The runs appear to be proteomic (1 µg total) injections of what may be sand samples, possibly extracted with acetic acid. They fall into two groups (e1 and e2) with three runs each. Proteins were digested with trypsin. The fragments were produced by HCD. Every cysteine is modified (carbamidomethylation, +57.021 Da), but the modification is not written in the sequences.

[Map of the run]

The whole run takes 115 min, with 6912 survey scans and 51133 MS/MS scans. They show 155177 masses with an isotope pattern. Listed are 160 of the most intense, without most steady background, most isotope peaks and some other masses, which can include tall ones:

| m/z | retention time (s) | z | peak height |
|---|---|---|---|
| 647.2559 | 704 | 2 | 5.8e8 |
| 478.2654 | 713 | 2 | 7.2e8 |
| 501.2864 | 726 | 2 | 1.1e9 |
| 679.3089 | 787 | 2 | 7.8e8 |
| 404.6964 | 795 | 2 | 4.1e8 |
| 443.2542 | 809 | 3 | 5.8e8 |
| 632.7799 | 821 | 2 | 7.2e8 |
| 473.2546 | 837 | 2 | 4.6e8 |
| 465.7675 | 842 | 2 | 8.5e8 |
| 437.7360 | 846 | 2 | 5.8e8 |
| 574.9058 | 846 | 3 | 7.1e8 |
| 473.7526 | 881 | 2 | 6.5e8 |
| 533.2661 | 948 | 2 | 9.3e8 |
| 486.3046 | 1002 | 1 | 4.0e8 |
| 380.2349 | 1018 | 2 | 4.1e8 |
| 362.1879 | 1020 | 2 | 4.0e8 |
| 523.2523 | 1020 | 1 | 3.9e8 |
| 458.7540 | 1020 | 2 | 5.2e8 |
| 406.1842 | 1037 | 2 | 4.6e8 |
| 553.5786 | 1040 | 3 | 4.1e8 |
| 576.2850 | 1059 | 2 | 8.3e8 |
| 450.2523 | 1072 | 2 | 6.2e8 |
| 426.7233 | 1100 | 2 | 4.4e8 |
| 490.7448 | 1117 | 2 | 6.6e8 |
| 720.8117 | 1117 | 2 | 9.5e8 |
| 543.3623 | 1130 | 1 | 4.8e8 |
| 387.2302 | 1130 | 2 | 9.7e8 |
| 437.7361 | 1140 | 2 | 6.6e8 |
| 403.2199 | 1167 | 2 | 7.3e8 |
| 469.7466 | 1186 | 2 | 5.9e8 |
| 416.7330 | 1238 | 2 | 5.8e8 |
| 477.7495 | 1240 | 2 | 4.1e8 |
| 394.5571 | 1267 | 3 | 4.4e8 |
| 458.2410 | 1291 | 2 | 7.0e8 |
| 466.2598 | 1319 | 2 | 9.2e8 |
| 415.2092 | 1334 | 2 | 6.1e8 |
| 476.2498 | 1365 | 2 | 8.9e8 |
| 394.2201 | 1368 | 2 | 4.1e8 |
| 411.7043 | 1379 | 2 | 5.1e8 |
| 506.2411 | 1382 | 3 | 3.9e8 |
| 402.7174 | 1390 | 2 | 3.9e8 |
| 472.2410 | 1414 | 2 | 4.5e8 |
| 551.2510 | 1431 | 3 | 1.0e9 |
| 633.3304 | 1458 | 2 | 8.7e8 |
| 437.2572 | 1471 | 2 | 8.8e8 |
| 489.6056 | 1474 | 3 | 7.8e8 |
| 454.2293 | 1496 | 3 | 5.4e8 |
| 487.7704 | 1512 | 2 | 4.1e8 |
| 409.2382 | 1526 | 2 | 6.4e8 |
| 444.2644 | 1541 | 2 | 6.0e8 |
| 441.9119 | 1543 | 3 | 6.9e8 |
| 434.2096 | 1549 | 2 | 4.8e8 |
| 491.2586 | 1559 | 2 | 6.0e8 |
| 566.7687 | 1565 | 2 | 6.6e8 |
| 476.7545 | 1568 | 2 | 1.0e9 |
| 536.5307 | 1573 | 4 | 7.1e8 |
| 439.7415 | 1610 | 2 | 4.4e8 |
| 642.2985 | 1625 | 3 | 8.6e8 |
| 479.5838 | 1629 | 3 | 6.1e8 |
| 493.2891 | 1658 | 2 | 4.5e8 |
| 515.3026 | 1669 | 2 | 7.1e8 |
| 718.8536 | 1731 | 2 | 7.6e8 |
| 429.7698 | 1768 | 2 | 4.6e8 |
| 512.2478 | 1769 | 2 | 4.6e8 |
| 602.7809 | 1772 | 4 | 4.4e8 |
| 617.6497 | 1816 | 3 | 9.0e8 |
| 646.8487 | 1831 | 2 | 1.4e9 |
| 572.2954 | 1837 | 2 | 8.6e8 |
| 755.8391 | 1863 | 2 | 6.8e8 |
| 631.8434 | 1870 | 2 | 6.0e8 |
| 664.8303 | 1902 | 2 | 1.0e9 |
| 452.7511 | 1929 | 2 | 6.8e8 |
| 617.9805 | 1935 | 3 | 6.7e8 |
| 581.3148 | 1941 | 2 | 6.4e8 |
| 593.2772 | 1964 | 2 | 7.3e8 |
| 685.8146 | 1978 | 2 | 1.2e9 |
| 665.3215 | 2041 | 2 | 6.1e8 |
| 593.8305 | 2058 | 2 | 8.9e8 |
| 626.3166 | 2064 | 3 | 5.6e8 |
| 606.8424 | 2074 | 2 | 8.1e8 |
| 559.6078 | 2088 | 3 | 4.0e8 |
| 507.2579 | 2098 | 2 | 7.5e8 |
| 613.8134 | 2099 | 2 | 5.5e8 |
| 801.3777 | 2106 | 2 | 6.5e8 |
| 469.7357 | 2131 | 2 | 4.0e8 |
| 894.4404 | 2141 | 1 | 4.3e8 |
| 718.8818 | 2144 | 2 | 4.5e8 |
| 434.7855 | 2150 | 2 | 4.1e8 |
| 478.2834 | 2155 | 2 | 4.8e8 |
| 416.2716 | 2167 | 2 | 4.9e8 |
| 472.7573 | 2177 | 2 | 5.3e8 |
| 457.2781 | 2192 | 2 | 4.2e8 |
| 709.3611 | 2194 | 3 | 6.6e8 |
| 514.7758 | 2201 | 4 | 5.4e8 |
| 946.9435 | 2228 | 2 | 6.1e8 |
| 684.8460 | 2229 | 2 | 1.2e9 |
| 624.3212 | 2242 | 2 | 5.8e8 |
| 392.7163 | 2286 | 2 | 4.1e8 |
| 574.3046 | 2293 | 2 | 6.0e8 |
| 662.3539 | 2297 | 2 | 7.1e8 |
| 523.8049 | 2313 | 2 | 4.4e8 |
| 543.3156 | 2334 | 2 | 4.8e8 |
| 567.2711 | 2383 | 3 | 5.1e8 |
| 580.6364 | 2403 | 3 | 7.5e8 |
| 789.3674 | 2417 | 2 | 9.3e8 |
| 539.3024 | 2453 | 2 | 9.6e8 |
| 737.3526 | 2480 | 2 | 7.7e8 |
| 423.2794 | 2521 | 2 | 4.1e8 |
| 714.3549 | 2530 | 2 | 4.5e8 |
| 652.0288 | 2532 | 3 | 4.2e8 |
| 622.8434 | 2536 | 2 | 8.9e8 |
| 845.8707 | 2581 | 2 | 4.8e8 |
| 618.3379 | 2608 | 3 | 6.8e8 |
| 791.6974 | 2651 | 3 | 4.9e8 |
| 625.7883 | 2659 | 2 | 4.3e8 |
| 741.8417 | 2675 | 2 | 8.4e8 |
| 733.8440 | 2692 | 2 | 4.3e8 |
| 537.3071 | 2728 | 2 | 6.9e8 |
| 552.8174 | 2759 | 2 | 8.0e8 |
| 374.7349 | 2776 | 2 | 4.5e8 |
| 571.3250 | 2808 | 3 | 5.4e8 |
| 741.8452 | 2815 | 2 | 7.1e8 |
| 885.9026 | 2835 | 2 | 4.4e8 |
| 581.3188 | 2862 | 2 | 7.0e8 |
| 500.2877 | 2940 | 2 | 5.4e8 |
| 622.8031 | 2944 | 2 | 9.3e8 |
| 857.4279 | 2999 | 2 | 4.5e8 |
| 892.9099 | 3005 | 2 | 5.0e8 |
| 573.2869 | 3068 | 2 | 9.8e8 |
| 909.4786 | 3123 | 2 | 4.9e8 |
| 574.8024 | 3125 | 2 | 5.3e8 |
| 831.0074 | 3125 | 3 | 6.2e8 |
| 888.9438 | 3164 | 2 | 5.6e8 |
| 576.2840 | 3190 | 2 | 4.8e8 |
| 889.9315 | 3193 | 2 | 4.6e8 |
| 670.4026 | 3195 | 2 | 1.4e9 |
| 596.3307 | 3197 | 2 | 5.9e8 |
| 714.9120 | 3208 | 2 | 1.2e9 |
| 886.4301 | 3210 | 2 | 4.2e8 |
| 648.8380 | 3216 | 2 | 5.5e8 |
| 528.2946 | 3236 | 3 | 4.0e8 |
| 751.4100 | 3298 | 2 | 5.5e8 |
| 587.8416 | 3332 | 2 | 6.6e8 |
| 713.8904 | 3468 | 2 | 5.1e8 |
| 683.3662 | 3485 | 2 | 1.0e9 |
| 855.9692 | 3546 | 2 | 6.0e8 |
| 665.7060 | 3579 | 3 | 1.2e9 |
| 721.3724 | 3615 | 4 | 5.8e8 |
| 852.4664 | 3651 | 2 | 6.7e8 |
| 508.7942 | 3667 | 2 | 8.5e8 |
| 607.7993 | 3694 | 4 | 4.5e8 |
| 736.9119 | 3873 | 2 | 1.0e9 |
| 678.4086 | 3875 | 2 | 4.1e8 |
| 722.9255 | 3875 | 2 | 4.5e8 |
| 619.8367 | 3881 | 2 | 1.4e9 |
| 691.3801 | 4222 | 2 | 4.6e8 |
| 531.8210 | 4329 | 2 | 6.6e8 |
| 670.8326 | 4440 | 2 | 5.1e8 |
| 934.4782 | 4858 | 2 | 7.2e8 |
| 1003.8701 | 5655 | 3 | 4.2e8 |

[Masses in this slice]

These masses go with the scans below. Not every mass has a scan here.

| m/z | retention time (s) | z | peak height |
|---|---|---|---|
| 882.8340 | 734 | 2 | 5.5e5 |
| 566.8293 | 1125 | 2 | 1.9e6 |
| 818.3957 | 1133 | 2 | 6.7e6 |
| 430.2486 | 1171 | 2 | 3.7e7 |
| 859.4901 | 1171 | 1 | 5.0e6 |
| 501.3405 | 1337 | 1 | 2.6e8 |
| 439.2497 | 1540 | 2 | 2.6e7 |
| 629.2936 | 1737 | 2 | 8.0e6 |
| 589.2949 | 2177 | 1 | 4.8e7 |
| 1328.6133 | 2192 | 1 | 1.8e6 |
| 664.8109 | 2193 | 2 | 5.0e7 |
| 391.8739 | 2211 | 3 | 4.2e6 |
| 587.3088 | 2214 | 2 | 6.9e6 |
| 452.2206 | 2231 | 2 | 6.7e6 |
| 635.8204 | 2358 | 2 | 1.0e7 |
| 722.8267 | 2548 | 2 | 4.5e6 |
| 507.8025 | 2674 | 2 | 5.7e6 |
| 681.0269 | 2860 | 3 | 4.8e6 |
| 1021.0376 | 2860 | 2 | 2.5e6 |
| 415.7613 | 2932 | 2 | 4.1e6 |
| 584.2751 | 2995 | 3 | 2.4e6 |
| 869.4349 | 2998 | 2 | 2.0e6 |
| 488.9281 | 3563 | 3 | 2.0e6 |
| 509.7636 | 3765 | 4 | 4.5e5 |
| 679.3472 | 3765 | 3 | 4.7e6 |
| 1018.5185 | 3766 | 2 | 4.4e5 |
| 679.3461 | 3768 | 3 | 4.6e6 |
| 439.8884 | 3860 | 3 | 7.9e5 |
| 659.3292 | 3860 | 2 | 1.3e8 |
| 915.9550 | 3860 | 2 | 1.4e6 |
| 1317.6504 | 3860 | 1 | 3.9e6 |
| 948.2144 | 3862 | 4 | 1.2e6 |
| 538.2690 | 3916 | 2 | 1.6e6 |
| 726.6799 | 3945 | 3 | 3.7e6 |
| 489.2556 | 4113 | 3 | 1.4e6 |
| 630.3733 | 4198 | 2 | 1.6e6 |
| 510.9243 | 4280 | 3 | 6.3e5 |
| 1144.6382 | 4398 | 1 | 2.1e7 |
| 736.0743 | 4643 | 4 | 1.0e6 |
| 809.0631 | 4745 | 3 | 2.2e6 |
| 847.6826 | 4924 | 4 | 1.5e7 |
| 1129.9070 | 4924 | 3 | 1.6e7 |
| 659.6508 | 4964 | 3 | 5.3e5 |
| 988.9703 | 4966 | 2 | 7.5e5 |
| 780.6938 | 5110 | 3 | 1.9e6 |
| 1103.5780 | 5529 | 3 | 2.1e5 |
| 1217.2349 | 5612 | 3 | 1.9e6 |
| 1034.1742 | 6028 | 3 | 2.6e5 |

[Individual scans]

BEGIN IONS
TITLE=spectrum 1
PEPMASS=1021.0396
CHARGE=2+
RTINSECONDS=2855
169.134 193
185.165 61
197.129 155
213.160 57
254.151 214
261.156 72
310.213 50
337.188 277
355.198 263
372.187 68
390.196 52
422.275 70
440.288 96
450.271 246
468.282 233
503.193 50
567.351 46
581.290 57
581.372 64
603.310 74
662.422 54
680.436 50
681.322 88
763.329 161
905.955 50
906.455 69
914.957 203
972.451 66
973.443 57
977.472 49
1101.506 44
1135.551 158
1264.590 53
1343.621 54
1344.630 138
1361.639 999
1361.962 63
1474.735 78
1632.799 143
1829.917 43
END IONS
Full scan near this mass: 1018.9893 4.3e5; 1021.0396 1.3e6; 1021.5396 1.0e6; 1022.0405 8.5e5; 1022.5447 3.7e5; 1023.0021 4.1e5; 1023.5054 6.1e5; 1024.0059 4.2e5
Fragment ions: 261.156: y(2)+; 390.196: y(3)+; 603.310: y(5)+; 977.472: y(8)+; 1135.551: y(10)+; 1264.590: y(11)+; 1361.639: y(12)+; 681.322: y(12)++; 1474.735: y(13)+; 1632.799: y(15)+; 914.957: y(17)++; 213.160: b(2)+; 310.213: b(3)+; 567.351: b(6)+; 680.436: b(7)+; 372.187: y(3)-H2O+; 1343.621: y(12)-H2O+; 1344.630: y(12)-NH3+; 905.955: y(17)-H2O++; 906.455: y(17)-NH3++; 662.422: b(7)-H2O+; 185.165: a(2)+; 169.134: internal VP-CO; 197.129: internal VP; 254.151: internal PVG; 355.198: internal PVGT; 468.282: internal PVGTL; 503.193: internal CNVE
Proposed sequence: IVPVGTLPEGTTICNVENK (prob. 99%)

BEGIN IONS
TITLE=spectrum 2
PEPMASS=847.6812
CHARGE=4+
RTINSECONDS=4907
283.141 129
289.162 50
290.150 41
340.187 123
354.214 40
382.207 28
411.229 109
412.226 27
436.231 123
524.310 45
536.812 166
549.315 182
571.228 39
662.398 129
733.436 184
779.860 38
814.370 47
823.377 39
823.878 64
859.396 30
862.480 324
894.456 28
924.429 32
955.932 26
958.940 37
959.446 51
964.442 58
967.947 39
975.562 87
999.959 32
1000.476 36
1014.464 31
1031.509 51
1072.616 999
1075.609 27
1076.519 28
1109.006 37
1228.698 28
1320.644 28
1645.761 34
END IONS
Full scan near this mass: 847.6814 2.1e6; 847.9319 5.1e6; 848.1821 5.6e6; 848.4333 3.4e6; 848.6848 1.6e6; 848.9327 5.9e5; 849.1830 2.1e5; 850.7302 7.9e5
Fragment ions: 289.162: y(3)+; 436.231: y(4)+; 549.315: y(5)+; 662.398: y(6)+; 733.436: y(7)+; 862.480: y(8)+; 975.562: y(9)+; 1072.616: y(10)+; 536.812: y(10)++; 1228.698: y(12)+; 290.150: b(3)+; 1320.644: b(12)+; 924.429: b(16)++; 967.947: b(17)++; 1109.006: b(20)++; 958.940: b(17)-H2O++; 283.141: internal PAN; 340.187: internal PIE; 382.207: internal PQGV; 524.310: internal PIEAI; 571.228: internal PANQC; 959.446: b(17)-H2O++ iso1
Proposed sequence: FAAPANQCPIIHPDWESPQGVPIEAIIFGGR (prob. 90%)

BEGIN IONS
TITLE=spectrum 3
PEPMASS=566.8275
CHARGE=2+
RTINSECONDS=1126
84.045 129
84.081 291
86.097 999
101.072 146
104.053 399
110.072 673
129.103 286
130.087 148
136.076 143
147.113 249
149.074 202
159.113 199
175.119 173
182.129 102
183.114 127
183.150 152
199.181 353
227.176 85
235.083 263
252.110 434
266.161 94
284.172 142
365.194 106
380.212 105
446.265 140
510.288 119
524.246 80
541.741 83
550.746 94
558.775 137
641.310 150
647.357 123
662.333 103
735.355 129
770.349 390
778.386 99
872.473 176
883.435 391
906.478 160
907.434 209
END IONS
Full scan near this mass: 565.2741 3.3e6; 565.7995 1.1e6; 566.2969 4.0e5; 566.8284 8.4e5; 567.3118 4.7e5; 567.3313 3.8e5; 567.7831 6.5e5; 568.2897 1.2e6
Fragment ions: 147.113: y(1)+; 284.172: y(2)+; 906.478: y(8)+; 510.288: y(9)++; 227.176: b(2)+; 129.103: y(1)-H2O+; 130.087: y(1)-NH3+; 266.161: y(2)-H2O+; 199.181: a(2)+; 84.081: imm(K-NH3); 86.097: imm(L/I); 110.072: imm(H)
Proposed sequence: LLDSHALVHK (prob. 90%)
Probably co-isolated: NHLEAMYTR [z=2] - 175.119: y(1)+; 252.110: b(2)+; 365.194: b(3)+; 641.310: y(5)+; 770.349: y(6)+; 883.435: y(7)+

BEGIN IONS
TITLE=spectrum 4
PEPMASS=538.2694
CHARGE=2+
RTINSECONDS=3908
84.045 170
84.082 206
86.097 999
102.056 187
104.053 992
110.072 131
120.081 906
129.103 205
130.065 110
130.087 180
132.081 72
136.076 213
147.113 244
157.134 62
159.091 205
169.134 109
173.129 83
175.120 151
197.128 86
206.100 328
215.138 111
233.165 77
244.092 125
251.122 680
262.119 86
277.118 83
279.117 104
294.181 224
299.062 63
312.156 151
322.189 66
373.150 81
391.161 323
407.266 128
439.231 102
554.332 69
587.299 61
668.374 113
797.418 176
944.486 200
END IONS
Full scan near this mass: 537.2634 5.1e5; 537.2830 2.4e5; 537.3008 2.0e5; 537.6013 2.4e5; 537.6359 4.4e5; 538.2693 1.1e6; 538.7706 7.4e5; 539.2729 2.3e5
Fragment ions: 147.113: y(1)+; 294.181: y(2)+; 407.266: y(3)+; 554.332: y(4)+; 668.374: y(5)+; 797.418: y(6)+; 944.486: y(7)+; 279.117: b(2)+; 129.103: y(1)-H2O+; 130.087: y(1)-NH3+; 251.122: a(2)+; 244.092: internal EN; 262.119: internal NF; 277.118: internal FE; 373.150: internal FEN-H2O; 391.161: internal FEN; 84.045: imm(E-H2O); 84.082: imm(K-NH3); 86.097: imm(L/I); 102.056: imm(E); 104.053: imm(M); 120.081: imm(F)
Proposed sequence: MFENFLFK (prob. 99%)

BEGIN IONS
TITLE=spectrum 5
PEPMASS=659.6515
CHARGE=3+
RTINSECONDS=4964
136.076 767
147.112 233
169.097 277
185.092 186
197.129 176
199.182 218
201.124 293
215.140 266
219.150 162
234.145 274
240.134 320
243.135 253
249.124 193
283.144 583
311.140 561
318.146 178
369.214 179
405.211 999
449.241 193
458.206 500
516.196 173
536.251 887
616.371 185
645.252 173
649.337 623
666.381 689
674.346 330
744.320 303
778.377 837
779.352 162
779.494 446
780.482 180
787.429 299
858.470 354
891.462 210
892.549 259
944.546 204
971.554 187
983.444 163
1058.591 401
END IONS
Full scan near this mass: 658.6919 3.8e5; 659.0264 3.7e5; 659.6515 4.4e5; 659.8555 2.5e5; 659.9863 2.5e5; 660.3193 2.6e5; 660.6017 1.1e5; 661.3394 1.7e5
Fragment ions: 147.112: y(1)+; 234.145: y(2)+; 405.211: y(4)+; 536.251: y(5)+; 649.337: y(6)+; 778.377: y(7)+; 891.462: y(8)+; 311.140: b(2)+; 458.206: b(3)+; 283.144: a(2)+; 215.140: internal LE-CO; 243.135: internal LE; 136.076: imm(Y)
Proposed sequence: FYFVGDEDLLEIMGNSK (prob. 99%)
Probably co-isolated: ASQDENVPAAVLLSTFIAK [z=3] - 645.252: b(6)+; 666.381: y(6)+; 744.320: b(7)+; 892.549: y(8)+; 983.444: b(10)+

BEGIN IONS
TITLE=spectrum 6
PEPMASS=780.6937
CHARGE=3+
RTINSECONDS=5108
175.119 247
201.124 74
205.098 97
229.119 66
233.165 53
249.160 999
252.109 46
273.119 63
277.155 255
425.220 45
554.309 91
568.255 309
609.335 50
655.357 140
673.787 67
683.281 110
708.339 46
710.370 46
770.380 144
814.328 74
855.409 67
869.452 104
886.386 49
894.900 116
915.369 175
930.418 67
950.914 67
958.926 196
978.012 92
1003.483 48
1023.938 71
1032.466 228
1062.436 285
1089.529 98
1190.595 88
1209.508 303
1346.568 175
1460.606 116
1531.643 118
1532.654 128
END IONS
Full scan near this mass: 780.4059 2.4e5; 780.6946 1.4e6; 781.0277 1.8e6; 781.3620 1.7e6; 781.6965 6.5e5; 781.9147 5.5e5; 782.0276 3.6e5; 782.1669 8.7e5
Fragment ions: 175.119: y(1)+; 568.255: y(4)+; 683.281: y(5)+; 814.328: y(6)+; 915.369: y(7)+; 1062.436: y(8)+; 1209.508: y(9)+; 1346.568: y(10)+; 673.787: y(10)++; 1460.606: y(11)+; 1531.643: y(12)+; 894.900: y(15)++; 930.418: y(16)++; 958.926: y(17)++; 1032.466: y(18)++; 277.155: b(2)+; 273.119: y(2)-NH3+; 886.386: y(15)-NH3++; 1023.938: y(18)-NH3++; 249.160: a(2)+; 201.124: internal SI; 205.098: internal FG; 252.109: internal NH; 1532.654: y(12)+ iso1
Proposed sequence: YLFGAGSIANHFFTMDFMDR (prob. 99%)

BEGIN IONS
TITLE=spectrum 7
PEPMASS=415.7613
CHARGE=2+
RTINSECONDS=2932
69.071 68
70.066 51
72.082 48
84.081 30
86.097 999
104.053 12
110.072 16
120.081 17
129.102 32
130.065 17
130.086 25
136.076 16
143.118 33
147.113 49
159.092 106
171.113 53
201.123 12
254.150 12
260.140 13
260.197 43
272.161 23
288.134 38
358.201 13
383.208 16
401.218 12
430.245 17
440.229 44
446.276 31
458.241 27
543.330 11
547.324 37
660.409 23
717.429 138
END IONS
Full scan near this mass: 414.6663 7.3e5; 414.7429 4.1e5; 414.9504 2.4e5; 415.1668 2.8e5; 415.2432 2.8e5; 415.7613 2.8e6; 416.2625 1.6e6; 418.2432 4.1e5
Fragment ions: 147.113: y(1)+; 260.197: y(2)+; 446.276: y(3)+; 547.324: y(4)+; 660.409: y(5)+; 717.429: y(6)+; 171.113: b(2)+; 129.102: y(1)-H2O+; 130.086: y(1)-NH3+; 143.118: a(2)+; 254.150: internal GLT-H2O; 260.140: internal TW-CO; 272.161: internal GLT; 288.134: internal TW; 383.208: internal LTW-H2O; 401.218: internal LTW; 458.241: internal GLTW; 84.081: imm(K-NH3); 86.097: imm(L/I); 159.092: imm(W)
Proposed sequence: IGLTWIK (prob. 99%)

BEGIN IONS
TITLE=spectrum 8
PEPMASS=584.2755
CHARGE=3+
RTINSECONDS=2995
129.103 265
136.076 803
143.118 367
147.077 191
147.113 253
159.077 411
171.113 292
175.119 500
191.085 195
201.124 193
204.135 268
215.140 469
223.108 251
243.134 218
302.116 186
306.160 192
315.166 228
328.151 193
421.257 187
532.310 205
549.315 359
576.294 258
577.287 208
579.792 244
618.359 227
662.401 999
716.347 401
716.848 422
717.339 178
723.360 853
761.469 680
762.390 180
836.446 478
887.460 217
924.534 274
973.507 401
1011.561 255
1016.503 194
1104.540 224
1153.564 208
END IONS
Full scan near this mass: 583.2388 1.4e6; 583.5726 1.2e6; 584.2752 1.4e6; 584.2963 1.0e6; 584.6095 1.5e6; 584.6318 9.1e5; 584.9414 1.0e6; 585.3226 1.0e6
Fragment ions: 175.119: y(1)+; 576.294: y(4)+; 723.360: y(5)+; 836.446: y(6)+; 973.507: y(7)+; 1104.540: y(8)+; 716.347: y(11)++; 302.116: b(3)-H2O+; 191.085: a(2)+; 328.151: internal PTE; 716.848: y(11)++ iso1
Proposed sequence: MSTPTEMHIFQCIR (prob. 99%)

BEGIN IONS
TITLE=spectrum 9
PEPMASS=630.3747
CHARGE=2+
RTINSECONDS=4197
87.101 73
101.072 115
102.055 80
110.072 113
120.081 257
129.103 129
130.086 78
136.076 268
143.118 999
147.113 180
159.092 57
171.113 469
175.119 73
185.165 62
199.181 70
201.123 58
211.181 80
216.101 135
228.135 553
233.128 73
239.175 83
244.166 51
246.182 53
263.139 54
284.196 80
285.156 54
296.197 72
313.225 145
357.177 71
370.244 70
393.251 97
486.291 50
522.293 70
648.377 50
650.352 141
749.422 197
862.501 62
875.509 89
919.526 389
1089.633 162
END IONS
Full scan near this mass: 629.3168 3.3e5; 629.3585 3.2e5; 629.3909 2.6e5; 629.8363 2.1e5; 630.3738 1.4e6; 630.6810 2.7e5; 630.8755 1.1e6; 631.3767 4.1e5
Fragment ions: 147.113: y(1)+; 246.182: y(2)+; 393.251: y(3)+; 522.293: y(4)+; 650.352: y(5)+; 749.422: y(6)+; 862.501: y(7)+; 919.526: y(8)+; 1089.633: y(10)+; 171.113: b(2)+; 228.135: b(3)+; 129.103: y(1)-H2O+; 130.086: y(1)-NH3+; 143.118: a(2)+; 284.196: internal IGL; 357.177: internal VQE; 101.072: imm(Q); 102.055: imm(E); 120.081: imm(F)
Proposed sequence: GIGLGLVQEFVK (prob. 99%)

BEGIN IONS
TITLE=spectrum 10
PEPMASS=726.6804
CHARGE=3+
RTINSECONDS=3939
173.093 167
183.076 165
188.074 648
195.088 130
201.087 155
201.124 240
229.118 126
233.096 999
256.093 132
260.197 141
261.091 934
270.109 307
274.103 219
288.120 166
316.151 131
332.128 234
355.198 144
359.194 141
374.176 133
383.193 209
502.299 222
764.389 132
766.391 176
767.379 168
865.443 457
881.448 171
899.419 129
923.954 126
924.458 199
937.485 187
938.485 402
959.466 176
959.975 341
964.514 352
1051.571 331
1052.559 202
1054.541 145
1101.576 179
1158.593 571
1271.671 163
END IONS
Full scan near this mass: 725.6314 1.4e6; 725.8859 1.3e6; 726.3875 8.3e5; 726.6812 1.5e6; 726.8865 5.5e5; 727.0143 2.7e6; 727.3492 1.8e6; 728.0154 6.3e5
Fragment ions: 260.197: y(2)+; 502.299: y(4)+; 764.389: y(6)+; 865.443: y(7)+; 964.514: y(8)+; 1101.576: y(9)+; 1158.593: y(10)+; 1271.671: y(11)+; 766.391: y(13)++; 923.954: y(16)++; 959.466: y(17)++; 261.091: b(2)+; 332.128: b(3)+; 233.096: a(2)+; 173.093: internal EA-CO; 183.076: internal EA-H2O; 195.088: internal GH; 201.087: internal EA; 201.124: internal VT; 229.118: internal DL; 256.093: internal ASD-H2O; 270.109: internal EAS-H2O; 274.103: internal ASD; 288.120: internal EAS; 316.151: internal SDL; 374.176: internal LME; 924.458: y(16)++ iso1; 959.975: y(17)++ iso1
Proposed sequence: MEASDLMEIGHVTFDQNLK (prob. 99%)

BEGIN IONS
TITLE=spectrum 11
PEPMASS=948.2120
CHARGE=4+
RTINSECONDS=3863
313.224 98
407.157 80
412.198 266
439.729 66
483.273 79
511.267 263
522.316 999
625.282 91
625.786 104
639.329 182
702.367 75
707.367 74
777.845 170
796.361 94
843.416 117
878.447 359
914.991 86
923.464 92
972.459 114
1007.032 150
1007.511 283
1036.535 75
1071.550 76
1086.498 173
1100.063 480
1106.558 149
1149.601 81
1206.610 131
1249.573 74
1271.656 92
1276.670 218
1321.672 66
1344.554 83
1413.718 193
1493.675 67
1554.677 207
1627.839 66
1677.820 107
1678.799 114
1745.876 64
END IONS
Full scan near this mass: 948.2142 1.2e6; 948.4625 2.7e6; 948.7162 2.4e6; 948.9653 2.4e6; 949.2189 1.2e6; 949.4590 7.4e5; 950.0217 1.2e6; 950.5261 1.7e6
Fragment ions: 522.316: y(4)+; 878.447: y(8)+; 439.729: y(8)++; 1106.558: y(10)+; 1276.670: y(12)+; 1413.718: y(13)+; 707.367: y(13)++; 1627.839: y(15)+; 1007.032: y(19)++; 1071.550: y(20)++; 1100.063: y(21)++; 1149.601: y(22)++; 1206.610: y(23)++; 412.198: b(3)+; 511.267: b(4)+; 639.329: b(5)+; 843.416: b(7)+; 972.459: b(8)+; 1086.498: b(9)+; 1249.573: b(10)+; 483.273: a(4)+; 407.157: internal ENY
Proposed sequence: PQWVQGFENYENVGEGQTVTLHGLVEPSGDPHLR (prob. 99%)

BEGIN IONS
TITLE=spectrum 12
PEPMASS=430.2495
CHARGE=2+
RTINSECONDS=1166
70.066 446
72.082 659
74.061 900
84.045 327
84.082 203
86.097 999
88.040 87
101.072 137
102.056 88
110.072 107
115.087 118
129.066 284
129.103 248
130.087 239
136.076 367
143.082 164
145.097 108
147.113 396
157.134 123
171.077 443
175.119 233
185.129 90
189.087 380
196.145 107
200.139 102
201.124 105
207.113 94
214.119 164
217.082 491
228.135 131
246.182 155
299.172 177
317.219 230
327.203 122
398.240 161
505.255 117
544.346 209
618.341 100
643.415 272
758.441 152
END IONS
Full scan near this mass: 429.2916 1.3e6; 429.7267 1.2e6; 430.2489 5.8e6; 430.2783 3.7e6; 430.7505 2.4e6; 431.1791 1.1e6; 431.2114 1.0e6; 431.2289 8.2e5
Fragment ions: 147.113: y(1)+; 246.182: y(2)+; 317.219: y(3)+; 544.346: y(5)+; 643.415: y(6)+; 758.441: y(7)+; 217.082: b(2)+; 129.103: y(1)-H2O+; 130.087: y(1)-NH3+; 74.061: a(1)+; 189.087: a(2)+; 157.134: internal IA-CO; 185.129: internal IA; 200.139: internal NI-CO; 214.119: internal VN; 228.135: internal NI; 299.172: internal NIA; 327.203: internal VNI; 398.240: internal VNIA; 72.082: imm(V); 84.082: imm(K-NH3); 86.097: imm(L/I); 88.040: imm(D)
Proposed sequence: TDVNIAVK (prob. 99%)

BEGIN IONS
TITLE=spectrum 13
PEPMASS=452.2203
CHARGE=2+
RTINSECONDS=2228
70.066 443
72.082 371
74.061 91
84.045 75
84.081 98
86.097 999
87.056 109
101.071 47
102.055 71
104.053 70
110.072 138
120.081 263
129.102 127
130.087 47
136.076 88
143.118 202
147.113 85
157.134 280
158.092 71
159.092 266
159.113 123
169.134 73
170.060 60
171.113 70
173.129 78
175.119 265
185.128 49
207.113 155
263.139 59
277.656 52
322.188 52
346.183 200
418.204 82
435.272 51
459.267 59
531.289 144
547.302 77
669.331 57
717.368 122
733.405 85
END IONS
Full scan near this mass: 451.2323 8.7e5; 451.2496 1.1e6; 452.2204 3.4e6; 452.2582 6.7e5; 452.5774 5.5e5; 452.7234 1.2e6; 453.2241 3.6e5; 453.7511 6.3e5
Fragment ions: 175.119: y(1)+; 277.656: y(4)++; 669.331: y(5)+; 158.092: y(1)-NH3+; 207.113: a(2)+; 84.045: imm(E-H2O); 86.097: imm(L/I); 102.055: imm(E); 110.072: imm(H); 120.081: imm(F)
Proposed sequence: SFDHLER (prob. 60%); else FSDM[+15.9949]FLK (prob. 5%)
Another sequence also explains some of the peaks.

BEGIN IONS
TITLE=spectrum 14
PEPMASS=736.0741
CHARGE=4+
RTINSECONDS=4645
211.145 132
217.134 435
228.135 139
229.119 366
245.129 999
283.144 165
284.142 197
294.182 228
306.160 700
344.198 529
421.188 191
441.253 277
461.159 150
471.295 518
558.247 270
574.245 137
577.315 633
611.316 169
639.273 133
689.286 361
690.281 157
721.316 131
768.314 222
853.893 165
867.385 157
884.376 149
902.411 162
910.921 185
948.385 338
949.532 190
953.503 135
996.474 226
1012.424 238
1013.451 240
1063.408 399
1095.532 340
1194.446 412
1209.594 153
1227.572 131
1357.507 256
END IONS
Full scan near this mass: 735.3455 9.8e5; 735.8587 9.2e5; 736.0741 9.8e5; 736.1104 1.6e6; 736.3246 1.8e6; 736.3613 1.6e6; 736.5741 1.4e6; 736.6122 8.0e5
Fragment ions: 306.160: y(2)+; 421.188: y(3)+; 558.247: y(4)+; 689.286: y(5)+; 948.385: y(7)+; 1063.408: y(8)+; 1194.446: y(9)+; 1357.507: y(10)+; 229.119: b(2)+; 768.314: b(7)+; 867.385: b(8)+
Proposed sequence: VEESGEHVLLGTGEFYMDCVMHDMR (prob. 90%)

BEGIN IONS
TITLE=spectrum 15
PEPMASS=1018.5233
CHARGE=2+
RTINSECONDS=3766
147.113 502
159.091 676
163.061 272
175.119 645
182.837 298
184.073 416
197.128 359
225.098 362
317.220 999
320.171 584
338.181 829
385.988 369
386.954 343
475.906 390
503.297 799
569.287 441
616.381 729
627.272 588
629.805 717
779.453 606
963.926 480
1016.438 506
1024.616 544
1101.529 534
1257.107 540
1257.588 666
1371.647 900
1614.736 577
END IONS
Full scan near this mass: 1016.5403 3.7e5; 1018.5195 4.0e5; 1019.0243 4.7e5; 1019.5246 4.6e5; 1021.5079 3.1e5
Fragment ions: 147.113: y(1)+; 317.220: y(3)+; 503.297: y(4)+; 616.381: y(5)+; 779.453: y(6)+; 338.181: b(3)+; 627.272: b(6)+; 1016.438: b(9)+; 1257.588: b(11)+; 320.171: b(3)-H2O+; 225.098: internal HS; 159.091: imm(W)
Proposed sequence: VTHSSDNFQQLYLWAVK (prob. 99%)

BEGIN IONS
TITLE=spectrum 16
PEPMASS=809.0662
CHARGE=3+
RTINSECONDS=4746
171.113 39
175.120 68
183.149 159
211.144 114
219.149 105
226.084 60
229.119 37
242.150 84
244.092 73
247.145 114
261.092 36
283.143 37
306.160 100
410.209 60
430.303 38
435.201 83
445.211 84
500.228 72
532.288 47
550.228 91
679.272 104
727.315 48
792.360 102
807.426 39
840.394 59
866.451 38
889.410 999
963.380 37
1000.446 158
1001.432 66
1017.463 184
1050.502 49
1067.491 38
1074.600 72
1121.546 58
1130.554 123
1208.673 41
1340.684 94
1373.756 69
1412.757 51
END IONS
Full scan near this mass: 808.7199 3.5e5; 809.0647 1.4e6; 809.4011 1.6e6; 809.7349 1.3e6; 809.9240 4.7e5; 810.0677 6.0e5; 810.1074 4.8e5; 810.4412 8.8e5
Fragment ions: 175.120: y(1)+; 306.160: y(2)+; 435.201: y(3)+; 550.228: y(4)+; 679.272: y(5)+; 792.360: y(6)+; 889.410: y(7)+; 445.211: y(7)++; 1017.463: y(8)+; 1130.554: y(9)+; 1340.684: y(11)+; 247.145: b(2)+; 410.209: b(3)+; 727.315: b(6)+; 840.394: b(7)+; 1000.446: y(8)-NH3+; 500.228: y(8)-H2O++; 1067.491: b(10)-H2O+; 219.149: a(2)+; 171.113: internal GI; 183.149: internal PI-CO; 211.144: internal PI; 242.150: internal IQ; 261.092: internal ME
Proposed sequence: VFYMEGITGSPIIQPLEDEMR (prob. 99%)

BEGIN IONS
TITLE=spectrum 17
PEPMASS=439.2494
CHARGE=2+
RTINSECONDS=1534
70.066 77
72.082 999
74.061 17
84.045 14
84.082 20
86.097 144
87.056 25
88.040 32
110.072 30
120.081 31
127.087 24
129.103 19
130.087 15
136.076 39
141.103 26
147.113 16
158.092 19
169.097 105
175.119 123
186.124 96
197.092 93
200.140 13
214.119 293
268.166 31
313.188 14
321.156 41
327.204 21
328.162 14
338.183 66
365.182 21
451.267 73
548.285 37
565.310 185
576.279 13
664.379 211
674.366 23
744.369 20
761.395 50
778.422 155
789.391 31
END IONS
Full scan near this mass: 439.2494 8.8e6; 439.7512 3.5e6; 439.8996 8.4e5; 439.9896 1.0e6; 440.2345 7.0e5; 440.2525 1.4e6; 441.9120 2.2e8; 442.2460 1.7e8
Fragment ions: 175.119: y(1)+; 338.183: y(2)+; 451.267: y(3)+; 565.310: y(4)+; 664.379: y(5)+; 778.422: y(6)+; 214.119: b(2)+; 313.188: b(3)+; 158.092: y(1)-NH3+; 321.156: y(2)-NH3+; 548.285: y(4)-NH3+; 761.395: y(6)-NH3+; 197.092: b(2)-NH3+; 186.124: a(2)+; 327.204: internal VNL; 328.162: internal NVN; 72.082: imm(V); 86.097: imm(L/I); 87.056: imm(N); 136.076: imm(Y)
Proposed sequence: VNVNLYR (prob. 99%)

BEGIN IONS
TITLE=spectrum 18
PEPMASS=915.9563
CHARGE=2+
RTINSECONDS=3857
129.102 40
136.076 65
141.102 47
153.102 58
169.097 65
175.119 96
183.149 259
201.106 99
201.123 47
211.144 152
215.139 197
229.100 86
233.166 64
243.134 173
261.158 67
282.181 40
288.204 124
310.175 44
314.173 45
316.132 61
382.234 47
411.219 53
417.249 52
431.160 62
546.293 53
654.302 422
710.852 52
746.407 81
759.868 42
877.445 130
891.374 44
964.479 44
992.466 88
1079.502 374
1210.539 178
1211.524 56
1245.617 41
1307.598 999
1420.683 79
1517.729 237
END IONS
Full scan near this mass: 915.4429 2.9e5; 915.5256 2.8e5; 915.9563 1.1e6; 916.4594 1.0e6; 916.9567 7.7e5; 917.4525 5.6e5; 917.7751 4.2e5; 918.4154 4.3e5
Fragment ions: 175.119: y(1)+; 288.204: y(2)+; 417.249: y(3)+; 546.293: y(4)+; 746.407: y(6)+; 877.445: y(7)+; 992.466: y(8)+; 1079.502: y(9)+; 1210.539: y(10)+; 1307.598: y(11)+; 654.302: y(11)++; 1420.683: y(12)+; 710.852: y(12)++; 1517.729: y(13)+; 243.134: b(2)+; 314.173: b(3)+; 411.219: b(4)+; 215.139: a(2)+; 141.102: internal AP-CO; 169.097: internal AP; 183.149: internal PL-CO; 201.106: internal PM-CO; 201.123: internal TV; 211.144: internal PL; 229.100: internal PM; 282.181: internal LAP; 316.132: internal PMS; 431.160: internal PMSD
Proposed sequence: ELAPLPMSDMTVEELR (prob. 99%)

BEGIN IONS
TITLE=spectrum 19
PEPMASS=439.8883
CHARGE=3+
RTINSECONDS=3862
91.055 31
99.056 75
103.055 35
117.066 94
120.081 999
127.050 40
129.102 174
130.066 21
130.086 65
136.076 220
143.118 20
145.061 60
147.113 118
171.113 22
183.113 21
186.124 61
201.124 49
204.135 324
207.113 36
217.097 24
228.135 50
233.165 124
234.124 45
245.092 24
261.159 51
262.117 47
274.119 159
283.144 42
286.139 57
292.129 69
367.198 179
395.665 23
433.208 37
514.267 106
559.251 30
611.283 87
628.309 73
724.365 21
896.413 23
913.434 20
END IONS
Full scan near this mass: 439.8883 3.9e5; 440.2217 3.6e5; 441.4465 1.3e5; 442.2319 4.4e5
Fragment ions: 147.113: y(1)+; 204.135: y(2)+; 367.198: y(3)+; 514.267: y(4)+; 628.309: y(5)+; 913.434: y(8)+; 145.061: b(2)+; 292.129: b(3)+; 129.102: y(1)-H2O+; 130.086: y(1)-NH3+; 186.124: y(2)-H2O+; 611.283: y(5)-NH3+; 724.365: y(6)-NH3+; 896.413: y(8)-NH3+; 127.050: b(2)-H2O+; 274.119: b(3)-H2O+; 559.251: b(6)-H2O+; 117.066: a(2)+; 143.118: internal LG-CO; 171.113: internal LG; 228.135: internal LN; 233.165: internal FL-CO; 234.124: internal NF-CO; 261.159: internal FL; 262.117: internal NF; 286.139: internal LGD; 433.208: internal FLGD; 120.081: imm(F); 136.076: imm(Y)
Proposed sequence: GSFLGDLNFYGK (prob. 99%)

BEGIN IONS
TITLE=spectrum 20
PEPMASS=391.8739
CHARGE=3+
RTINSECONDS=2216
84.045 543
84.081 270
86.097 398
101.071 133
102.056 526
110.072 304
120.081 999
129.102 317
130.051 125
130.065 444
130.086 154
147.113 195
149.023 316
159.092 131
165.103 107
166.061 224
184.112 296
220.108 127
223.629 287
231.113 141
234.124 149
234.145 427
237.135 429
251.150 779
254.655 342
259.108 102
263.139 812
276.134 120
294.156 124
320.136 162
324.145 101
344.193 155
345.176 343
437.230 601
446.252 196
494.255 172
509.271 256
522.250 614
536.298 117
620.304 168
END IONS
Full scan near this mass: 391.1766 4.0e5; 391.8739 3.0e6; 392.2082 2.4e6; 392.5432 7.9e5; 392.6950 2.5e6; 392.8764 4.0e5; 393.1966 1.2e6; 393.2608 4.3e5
Fragment ions: 147.113: y(1)+; 234.145: y(2)+; 509.271: y(4)+; 251.150: b(2)+; 437.230: b(3)+; 536.298: b(4)+; 129.102: y(1)-H2O+; 130.086: y(1)-NH3+; 344.193: y(3)-H2O+; 345.176: y(3)-NH3+; 620.304: y(5)-H2O+; 522.250: y(8)-NH3++; 276.134: internal FQ; 324.145: internal HW; 84.045: imm(E-H2O); 84.081: imm(K-NH3); 86.097: imm(L/I); 101.071: imm(Q); 102.056: imm(E); 110.072: imm(H); 120.081: imm(F); 159.092: imm(W)
Proposed sequence: LHWVEFQSK (prob. 99%)

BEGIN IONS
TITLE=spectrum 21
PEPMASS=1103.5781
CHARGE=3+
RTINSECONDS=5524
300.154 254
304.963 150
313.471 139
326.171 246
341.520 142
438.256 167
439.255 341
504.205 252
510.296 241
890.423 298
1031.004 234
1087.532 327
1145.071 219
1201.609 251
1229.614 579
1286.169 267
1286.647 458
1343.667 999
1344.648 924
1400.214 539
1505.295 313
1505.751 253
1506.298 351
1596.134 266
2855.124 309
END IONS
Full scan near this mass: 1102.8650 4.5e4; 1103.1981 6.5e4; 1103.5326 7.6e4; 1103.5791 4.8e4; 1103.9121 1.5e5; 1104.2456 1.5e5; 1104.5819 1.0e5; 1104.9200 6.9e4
Fragment ions: 890.423: y(8)+; 1031.004: y(18)++; 1087.532: y(19)++; 1229.614: y(22)++; 1286.169: y(23)++; 1343.667: y(24)++; 1400.214: y(25)++; 1505.295: y(27)++; 300.154: b(3)+; 510.296: b(5)+; 326.171: internal IDP; 439.255: internal IDPI
Proposed sequence: AIDPIIDLGNLLFIDREPIQGDASEGLEER (prob. 90%)

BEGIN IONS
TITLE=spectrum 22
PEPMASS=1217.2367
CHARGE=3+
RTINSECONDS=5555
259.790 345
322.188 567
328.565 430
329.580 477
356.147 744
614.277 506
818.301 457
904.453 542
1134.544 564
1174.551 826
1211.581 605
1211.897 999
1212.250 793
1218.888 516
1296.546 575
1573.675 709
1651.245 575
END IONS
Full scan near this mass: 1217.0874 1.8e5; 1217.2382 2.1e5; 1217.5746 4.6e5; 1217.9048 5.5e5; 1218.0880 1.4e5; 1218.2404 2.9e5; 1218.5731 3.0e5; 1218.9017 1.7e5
Fragment ions: none made
Proposed sequence: unidentified

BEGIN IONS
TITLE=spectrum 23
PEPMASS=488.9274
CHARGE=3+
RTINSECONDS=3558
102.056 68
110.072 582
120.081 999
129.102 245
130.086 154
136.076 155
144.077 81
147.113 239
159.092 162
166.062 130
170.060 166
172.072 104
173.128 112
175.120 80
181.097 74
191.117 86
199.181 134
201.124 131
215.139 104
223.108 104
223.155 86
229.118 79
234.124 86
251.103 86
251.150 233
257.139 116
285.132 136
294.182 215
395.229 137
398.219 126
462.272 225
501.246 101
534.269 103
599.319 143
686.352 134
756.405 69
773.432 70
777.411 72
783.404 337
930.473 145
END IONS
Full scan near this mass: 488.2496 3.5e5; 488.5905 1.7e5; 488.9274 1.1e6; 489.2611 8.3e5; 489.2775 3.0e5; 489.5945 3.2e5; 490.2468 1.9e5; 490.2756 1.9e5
Fragment ions: 147.113: y(1)+; 294.182: y(2)+; 395.229: y(3)+; 599.319: y(5)+; 686.352: y(6)+; 783.404: y(7)+; 930.473: y(8)+; 534.269: y(9)++; 172.072: b(2)+; 129.102: y(1)-H2O+; 130.086: y(1)-NH3+; 144.077: a(2)+; 223.155: internal IH-CO; 251.150: internal IH; 257.139: internal HF-CO; 285.132: internal HF; 398.219: internal IHF; 110.072: imm(H); 120.081: imm(F)
Proposed sequence: NGLIHFPSGFTFK (prob. 99%)

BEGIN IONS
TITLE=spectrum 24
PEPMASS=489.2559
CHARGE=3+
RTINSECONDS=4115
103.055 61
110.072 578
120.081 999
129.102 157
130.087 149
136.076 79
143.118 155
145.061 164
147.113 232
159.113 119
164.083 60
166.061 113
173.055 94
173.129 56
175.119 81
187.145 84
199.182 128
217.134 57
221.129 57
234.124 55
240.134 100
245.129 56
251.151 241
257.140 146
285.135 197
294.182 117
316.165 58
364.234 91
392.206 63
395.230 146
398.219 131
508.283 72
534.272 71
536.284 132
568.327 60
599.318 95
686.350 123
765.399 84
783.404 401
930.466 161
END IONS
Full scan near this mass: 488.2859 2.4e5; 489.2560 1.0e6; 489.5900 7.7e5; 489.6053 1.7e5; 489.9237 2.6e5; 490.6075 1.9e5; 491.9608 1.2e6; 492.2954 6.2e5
Relative to scan 23, the neutral mass is about 0.99 Da heavier. The peaks in common include that scan's y(1)+, y(2)+, y(3)+, y(5)+, y(6)+, y(7)+, y(8)+ and y(9)++. Moved by the same mass: scan 23's b(2)+ to 173.055.
Fragment ions: 147.113: y(1)+; 294.182: y(2)+; 395.230: y(3)+; 599.318: y(5)+; 686.350: y(6)+; 783.404: y(7)+; 392.206: y(7)++; 930.466: y(8)+; 534.272: y(9)++; 173.055: b(2)+; 536.284: b(5)+; 129.102: y(1)-H2O+; 130.087: y(1)-NH3+; 765.399: y(7)-H2O+; 145.061: a(2)+; 217.134: internal FP-CO; 245.129: internal FP; 251.151: internal IH; 257.140: internal HF-CO; 285.135: internal HF; 364.234: internal LIH; 398.219: internal IHF; 110.072: imm(H); 120.081: imm(F)
Proposed sequence: N[+0.9840]GLIHFPSGFTFK (prob. 95%)

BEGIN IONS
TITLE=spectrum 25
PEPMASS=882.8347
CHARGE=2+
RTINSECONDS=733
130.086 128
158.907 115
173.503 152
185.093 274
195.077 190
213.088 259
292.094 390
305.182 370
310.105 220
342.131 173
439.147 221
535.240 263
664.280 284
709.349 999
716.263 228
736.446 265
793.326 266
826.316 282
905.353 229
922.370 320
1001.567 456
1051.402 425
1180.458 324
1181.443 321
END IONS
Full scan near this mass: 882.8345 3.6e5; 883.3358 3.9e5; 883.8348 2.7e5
Fragment ions: 305.182: y(3)+; 535.240: y(5)+; 664.280: y(6)+; 793.326: y(7)+; 922.370: y(8)+; 1051.402: y(9)+; 1180.458: y(10)+; 130.086: y(1)-NH3+; 905.353: y(8)-NH3+; 195.077: b(2)-NH3+; 310.105: b(3)-NH3+; 439.147: b(4)-NH3+; 185.093: internal PD-CO; 213.088: internal PD; 342.131: internal PDE
Proposed sequence: NPDEEEEEEEDDGTK (prob. 99%)

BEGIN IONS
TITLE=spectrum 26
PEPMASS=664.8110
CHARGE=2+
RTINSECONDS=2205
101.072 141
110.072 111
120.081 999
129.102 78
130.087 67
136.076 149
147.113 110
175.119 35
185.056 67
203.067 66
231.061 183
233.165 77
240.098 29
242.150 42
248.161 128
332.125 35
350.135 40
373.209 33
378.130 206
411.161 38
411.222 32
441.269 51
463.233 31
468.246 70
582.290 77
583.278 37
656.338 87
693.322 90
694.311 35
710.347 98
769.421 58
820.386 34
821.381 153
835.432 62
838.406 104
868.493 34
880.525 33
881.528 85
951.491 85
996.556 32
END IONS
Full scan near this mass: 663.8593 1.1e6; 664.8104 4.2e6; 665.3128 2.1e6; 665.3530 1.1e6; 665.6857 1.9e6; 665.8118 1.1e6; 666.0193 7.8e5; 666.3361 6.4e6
Fragment ions: 147.113: y(1)+; 248.161: y(2)+; 411.222: y(3)+; 468.246: y(4)+; 582.290: y(5)+; 710.347: y(6)+; 838.406: y(7)+; 951.491: y(8)+; 231.061: b(2)+; 378.130: b(3)+; 129.102: y(1)-H2O+; 130.087: y(1)-NH3+; 693.322: y(6)-NH3+; 821.381: y(7)-NH3+; 203.067: a(2)+; 350.135: a(3)+; 242.150: internal LQ; 101.072: imm(Q); 120.081: imm(F); 136.076: imm(Y)
Proposed sequence: DDFLQQNGYTK (prob. 99%)

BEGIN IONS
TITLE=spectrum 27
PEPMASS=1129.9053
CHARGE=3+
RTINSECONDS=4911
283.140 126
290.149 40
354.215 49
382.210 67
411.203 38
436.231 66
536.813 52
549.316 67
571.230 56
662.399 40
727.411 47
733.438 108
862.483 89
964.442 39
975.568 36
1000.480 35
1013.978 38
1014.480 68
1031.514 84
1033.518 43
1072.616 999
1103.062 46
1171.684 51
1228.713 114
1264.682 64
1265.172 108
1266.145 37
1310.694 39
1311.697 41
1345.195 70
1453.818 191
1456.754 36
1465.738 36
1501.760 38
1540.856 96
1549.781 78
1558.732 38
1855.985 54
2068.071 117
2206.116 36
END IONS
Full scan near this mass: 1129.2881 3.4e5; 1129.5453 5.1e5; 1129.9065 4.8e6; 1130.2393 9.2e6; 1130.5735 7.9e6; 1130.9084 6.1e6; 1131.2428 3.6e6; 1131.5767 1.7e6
Same neutral mass as scan 2, at another charge and at about the same time. Recurring here: scan 2's y(5)+, y(6)+, y(7)+, y(8)+, y(9)+, y(10)+, y(10)++ and y(12)+.
Fragment ions: 436.231: y(4)+; 549.316: y(5)+; 662.399: y(6)+; 733.438: y(7)+; 862.483: y(8)+; 975.568: y(9)+; 1072.616: y(10)+; 536.813: y(10)++; 1171.684: y(11)+; 1228.713: y(12)+; 1453.818: y(14)+; 727.411: y(14)++; 1540.856: y(15)+; 1855.985: y(17)+; 2068.071: y(19)+; 1103.062: y(20)++; 1264.682: y(23)++; 1465.738: y(26)++; 1549.781: y(28)++; 1033.518: y(28)+++; 290.149: b(3)+; 283.140: internal PAN; 382.210: internal PQGV; 411.203: internal PANQ; 571.230: internal PANQC
Proposed sequence: FAAPANQCPIIHPDWESPQGVPIEAIIFGGR (prob. 99%)

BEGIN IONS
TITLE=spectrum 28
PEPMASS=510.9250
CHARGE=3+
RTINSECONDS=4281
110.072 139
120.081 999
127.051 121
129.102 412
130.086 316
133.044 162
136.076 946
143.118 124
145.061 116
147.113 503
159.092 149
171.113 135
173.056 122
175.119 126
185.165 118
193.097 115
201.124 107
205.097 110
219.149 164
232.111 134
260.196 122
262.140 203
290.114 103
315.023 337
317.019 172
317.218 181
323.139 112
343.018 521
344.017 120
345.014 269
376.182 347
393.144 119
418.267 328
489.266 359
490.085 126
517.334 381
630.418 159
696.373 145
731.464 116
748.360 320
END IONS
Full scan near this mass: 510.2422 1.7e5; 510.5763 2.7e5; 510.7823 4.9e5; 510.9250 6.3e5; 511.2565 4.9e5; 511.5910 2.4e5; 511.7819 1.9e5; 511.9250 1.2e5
Fragment ions: none made
Proposed sequence: no peptide assigned

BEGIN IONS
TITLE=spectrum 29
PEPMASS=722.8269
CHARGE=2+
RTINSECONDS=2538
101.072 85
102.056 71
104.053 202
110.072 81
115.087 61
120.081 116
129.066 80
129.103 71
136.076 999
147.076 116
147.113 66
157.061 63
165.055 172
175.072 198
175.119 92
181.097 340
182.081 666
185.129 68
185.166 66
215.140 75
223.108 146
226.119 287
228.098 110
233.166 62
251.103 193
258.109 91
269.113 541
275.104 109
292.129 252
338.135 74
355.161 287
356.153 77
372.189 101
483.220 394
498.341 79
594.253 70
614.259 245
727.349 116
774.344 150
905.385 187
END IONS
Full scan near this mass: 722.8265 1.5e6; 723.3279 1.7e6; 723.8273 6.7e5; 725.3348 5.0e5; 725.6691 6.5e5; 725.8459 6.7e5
Fragment ions: 182.081: y(1)+; 269.113: y(2)+; 292.129: b(2)+; 774.344: b(6)+; 905.385: b(7)+; 251.103: y(2)-H2O+; 338.135: y(3)-H2O+; 275.104: b(2)-NH3+; 147.076: internal SS-CO; 157.061: internal SS-H2O; 175.072: internal SS; 185.129: internal IA; 226.119: internal QP; 258.109: internal QE; 355.161: internal PQE; 483.220: internal QPQE; 614.259: internal PQEQM; 727.349: internal PQEQMI; 101.072: imm(Q); 102.056: imm(E); 104.053: imm(M); 136.076: imm(Y)
Proposed sequence: YQPQEQMIASSY (prob. 90%)

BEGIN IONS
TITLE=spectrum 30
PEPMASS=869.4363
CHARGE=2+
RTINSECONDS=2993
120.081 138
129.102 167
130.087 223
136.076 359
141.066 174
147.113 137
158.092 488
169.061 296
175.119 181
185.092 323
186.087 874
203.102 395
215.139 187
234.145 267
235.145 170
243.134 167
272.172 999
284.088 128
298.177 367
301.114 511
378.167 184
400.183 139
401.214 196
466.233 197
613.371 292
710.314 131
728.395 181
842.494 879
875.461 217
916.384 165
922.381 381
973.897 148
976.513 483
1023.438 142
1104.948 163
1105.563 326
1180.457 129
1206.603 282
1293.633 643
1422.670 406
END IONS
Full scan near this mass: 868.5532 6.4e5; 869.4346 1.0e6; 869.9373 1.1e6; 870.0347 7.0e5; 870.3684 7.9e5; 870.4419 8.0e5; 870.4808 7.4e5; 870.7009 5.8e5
Fragment ions: 175.119: y(1)+; 272.172: y(2)+; 401.214: y(3)+; 613.371: y(5)+; 728.395: y(6)+; 875.461: y(7)+; 976.513: y(8)+; 1105.563: y(9)+; 1206.603: y(10)+; 1293.633: y(11)+; 1422.670: y(12)+; 203.102: b(2)+; 158.092: y(1)-NH3+; 185.092: b(2)-H2O+; 298.177: b(3)-H2O+; 215.139: internal TI; 243.134: internal IE; 378.167: internal ETF; 120.081: imm(F)
Proposed sequence: TTIESTETFDVIEPR (prob. 99%)

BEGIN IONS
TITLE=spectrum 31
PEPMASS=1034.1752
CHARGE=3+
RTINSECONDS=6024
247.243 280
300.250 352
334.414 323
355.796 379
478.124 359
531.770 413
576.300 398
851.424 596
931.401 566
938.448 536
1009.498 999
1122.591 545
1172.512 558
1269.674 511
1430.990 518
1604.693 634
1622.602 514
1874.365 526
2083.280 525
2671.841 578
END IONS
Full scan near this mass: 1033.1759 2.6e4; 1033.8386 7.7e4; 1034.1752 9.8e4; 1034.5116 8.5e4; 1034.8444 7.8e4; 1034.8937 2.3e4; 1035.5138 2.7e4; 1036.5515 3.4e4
Fragment ions: 576.300: y(5)+; 851.424: y(8)+; 938.448: y(9)+; 1009.498: y(10)+; 1122.591: y(11)+; 931.401: b(9)+; 1604.693: b(15)+
Proposed sequence: GMGSQQDQVQIDTTDILFIASGAFSNLDK via the M+1 peak (prob. 90%)

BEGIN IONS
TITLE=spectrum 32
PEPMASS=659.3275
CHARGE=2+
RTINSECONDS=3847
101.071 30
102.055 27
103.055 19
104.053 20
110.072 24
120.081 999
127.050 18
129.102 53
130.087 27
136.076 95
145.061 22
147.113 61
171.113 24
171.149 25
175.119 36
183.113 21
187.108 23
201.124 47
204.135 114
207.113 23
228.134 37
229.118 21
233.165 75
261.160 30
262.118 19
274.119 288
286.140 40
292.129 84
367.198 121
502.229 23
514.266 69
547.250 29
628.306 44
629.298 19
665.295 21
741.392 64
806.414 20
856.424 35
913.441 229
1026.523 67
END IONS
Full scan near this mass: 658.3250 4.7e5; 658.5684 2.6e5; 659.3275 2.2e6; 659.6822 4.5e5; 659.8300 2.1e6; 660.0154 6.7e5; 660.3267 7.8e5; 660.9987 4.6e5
Same neutral mass as scan 19, at another charge and at about the same time. Shared peaks include that scan's b(2)+, b(3)+, y(1)+, y(2)+, y(3)+, y(4)+, y(5)+ and y(8)+.
Fragment ions: 147.113: y(1)+; 204.135: y(2)+; 367.198: y(3)+; 514.266: y(4)+; 628.306: y(5)+; 741.392: y(6)+; 856.424: y(7)+; 913.441: y(8)+; 1026.523: y(9)+; 145.061: b(2)+; 292.129: b(3)+; 129.102: y(1)-H2O+; 130.087: y(1)-NH3+; 187.108: y(2)-NH3+; 127.050: b(2)-H2O+; 274.119: b(3)-H2O+; 171.113: internal LG; 201.124: internal DL-CO; 228.134: internal LN; 229.118: internal DL; 233.165: internal FL-CO; 261.160: internal FL; 262.118: internal NF; 286.140: internal LGD; 120.081: imm(F); 136.076: imm(Y)
Proposed sequence: GSFLGDLNFYGK (prob. 99%)

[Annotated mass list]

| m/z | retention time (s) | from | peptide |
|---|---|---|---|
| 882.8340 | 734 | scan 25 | NPDEEEEEEEDDGTK |
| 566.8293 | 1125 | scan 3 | LLDSHALVHK |
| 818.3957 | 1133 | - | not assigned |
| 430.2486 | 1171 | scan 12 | TDVNIAVK |
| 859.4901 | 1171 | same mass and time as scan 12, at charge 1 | TDVNIAVK |
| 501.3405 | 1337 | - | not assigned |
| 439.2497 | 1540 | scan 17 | VNVNLYR |
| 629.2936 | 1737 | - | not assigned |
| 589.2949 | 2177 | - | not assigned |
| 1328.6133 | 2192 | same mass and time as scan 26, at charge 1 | DDFLQQNGYTK |
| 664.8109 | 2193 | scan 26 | DDFLQQNGYTK |
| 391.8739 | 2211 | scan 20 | LHWVEFQSK |
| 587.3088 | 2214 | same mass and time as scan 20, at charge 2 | LHWVEFQSK |
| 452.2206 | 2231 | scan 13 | SFDHLER (uncertain) |
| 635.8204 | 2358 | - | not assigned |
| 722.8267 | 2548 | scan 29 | YQPQEQMIASSY |
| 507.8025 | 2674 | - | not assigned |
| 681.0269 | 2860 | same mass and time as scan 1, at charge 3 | IVPVGTLPEGTTICNVENK |
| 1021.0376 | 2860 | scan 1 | IVPVGTLPEGTTICNVENK |
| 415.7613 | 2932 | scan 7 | IGLTWIK |
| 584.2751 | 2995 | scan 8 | MSTPTEMHIFQCIR |
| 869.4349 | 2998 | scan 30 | TTIESTETFDVIEPR |
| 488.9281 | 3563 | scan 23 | NGLIHFPSGFTFK |
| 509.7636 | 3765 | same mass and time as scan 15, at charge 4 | VTHSSDNFQQLYLWAVK |
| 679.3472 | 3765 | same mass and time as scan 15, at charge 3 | VTHSSDNFQQLYLWAVK |
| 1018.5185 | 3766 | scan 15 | VTHSSDNFQQLYLWAVK |
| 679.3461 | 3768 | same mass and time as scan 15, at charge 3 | VTHSSDNFQQLYLWAVK |
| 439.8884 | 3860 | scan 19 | GSFLGDLNFYGK |
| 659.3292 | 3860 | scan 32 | GSFLGDLNFYGK |
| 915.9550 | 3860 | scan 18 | ELAPLPMSDMTVEELR |
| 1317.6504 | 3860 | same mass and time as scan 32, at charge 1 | GSFLGDLNFYGK |
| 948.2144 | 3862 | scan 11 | PQWVQGFENYENVGEGQTVTLHGLVEPSGDPHLR |
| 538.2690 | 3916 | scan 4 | MFENFLFK |
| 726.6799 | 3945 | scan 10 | MEASDLMEIGHVTFDQNLK |
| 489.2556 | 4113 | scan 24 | N[+0.9840]GLIHFPSGFTFK |
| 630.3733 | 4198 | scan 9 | GIGLGLVQEFVK |
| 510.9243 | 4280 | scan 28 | not assigned |
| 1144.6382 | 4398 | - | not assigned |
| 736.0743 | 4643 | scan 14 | VEESGEHVLLGTGEFYMDCVMHDMR |
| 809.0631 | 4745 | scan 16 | VFYMEGITGSPIIQPLEDEMR |
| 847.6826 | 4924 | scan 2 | FAAPANQCPIIHPDWESPQGVPIEAIIFGGR |
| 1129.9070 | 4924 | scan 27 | FAAPANQCPIIHPDWESPQGVPIEAIIFGGR |
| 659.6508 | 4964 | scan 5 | FYFVGDEDLLEIMGNSK |
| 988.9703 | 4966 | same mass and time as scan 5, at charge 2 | FYFVGDEDLLEIMGNSK |
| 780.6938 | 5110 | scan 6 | YLFGAGSIANHFFTMDFMDR |
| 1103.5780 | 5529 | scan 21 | AIDPIIDLGNLLFIDREPIQGDASEGLEER |
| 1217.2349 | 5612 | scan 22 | not assigned |
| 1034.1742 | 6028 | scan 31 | GMGSQQDQVQIDTTDILFIASGAFSNLDK via the M+1 peak |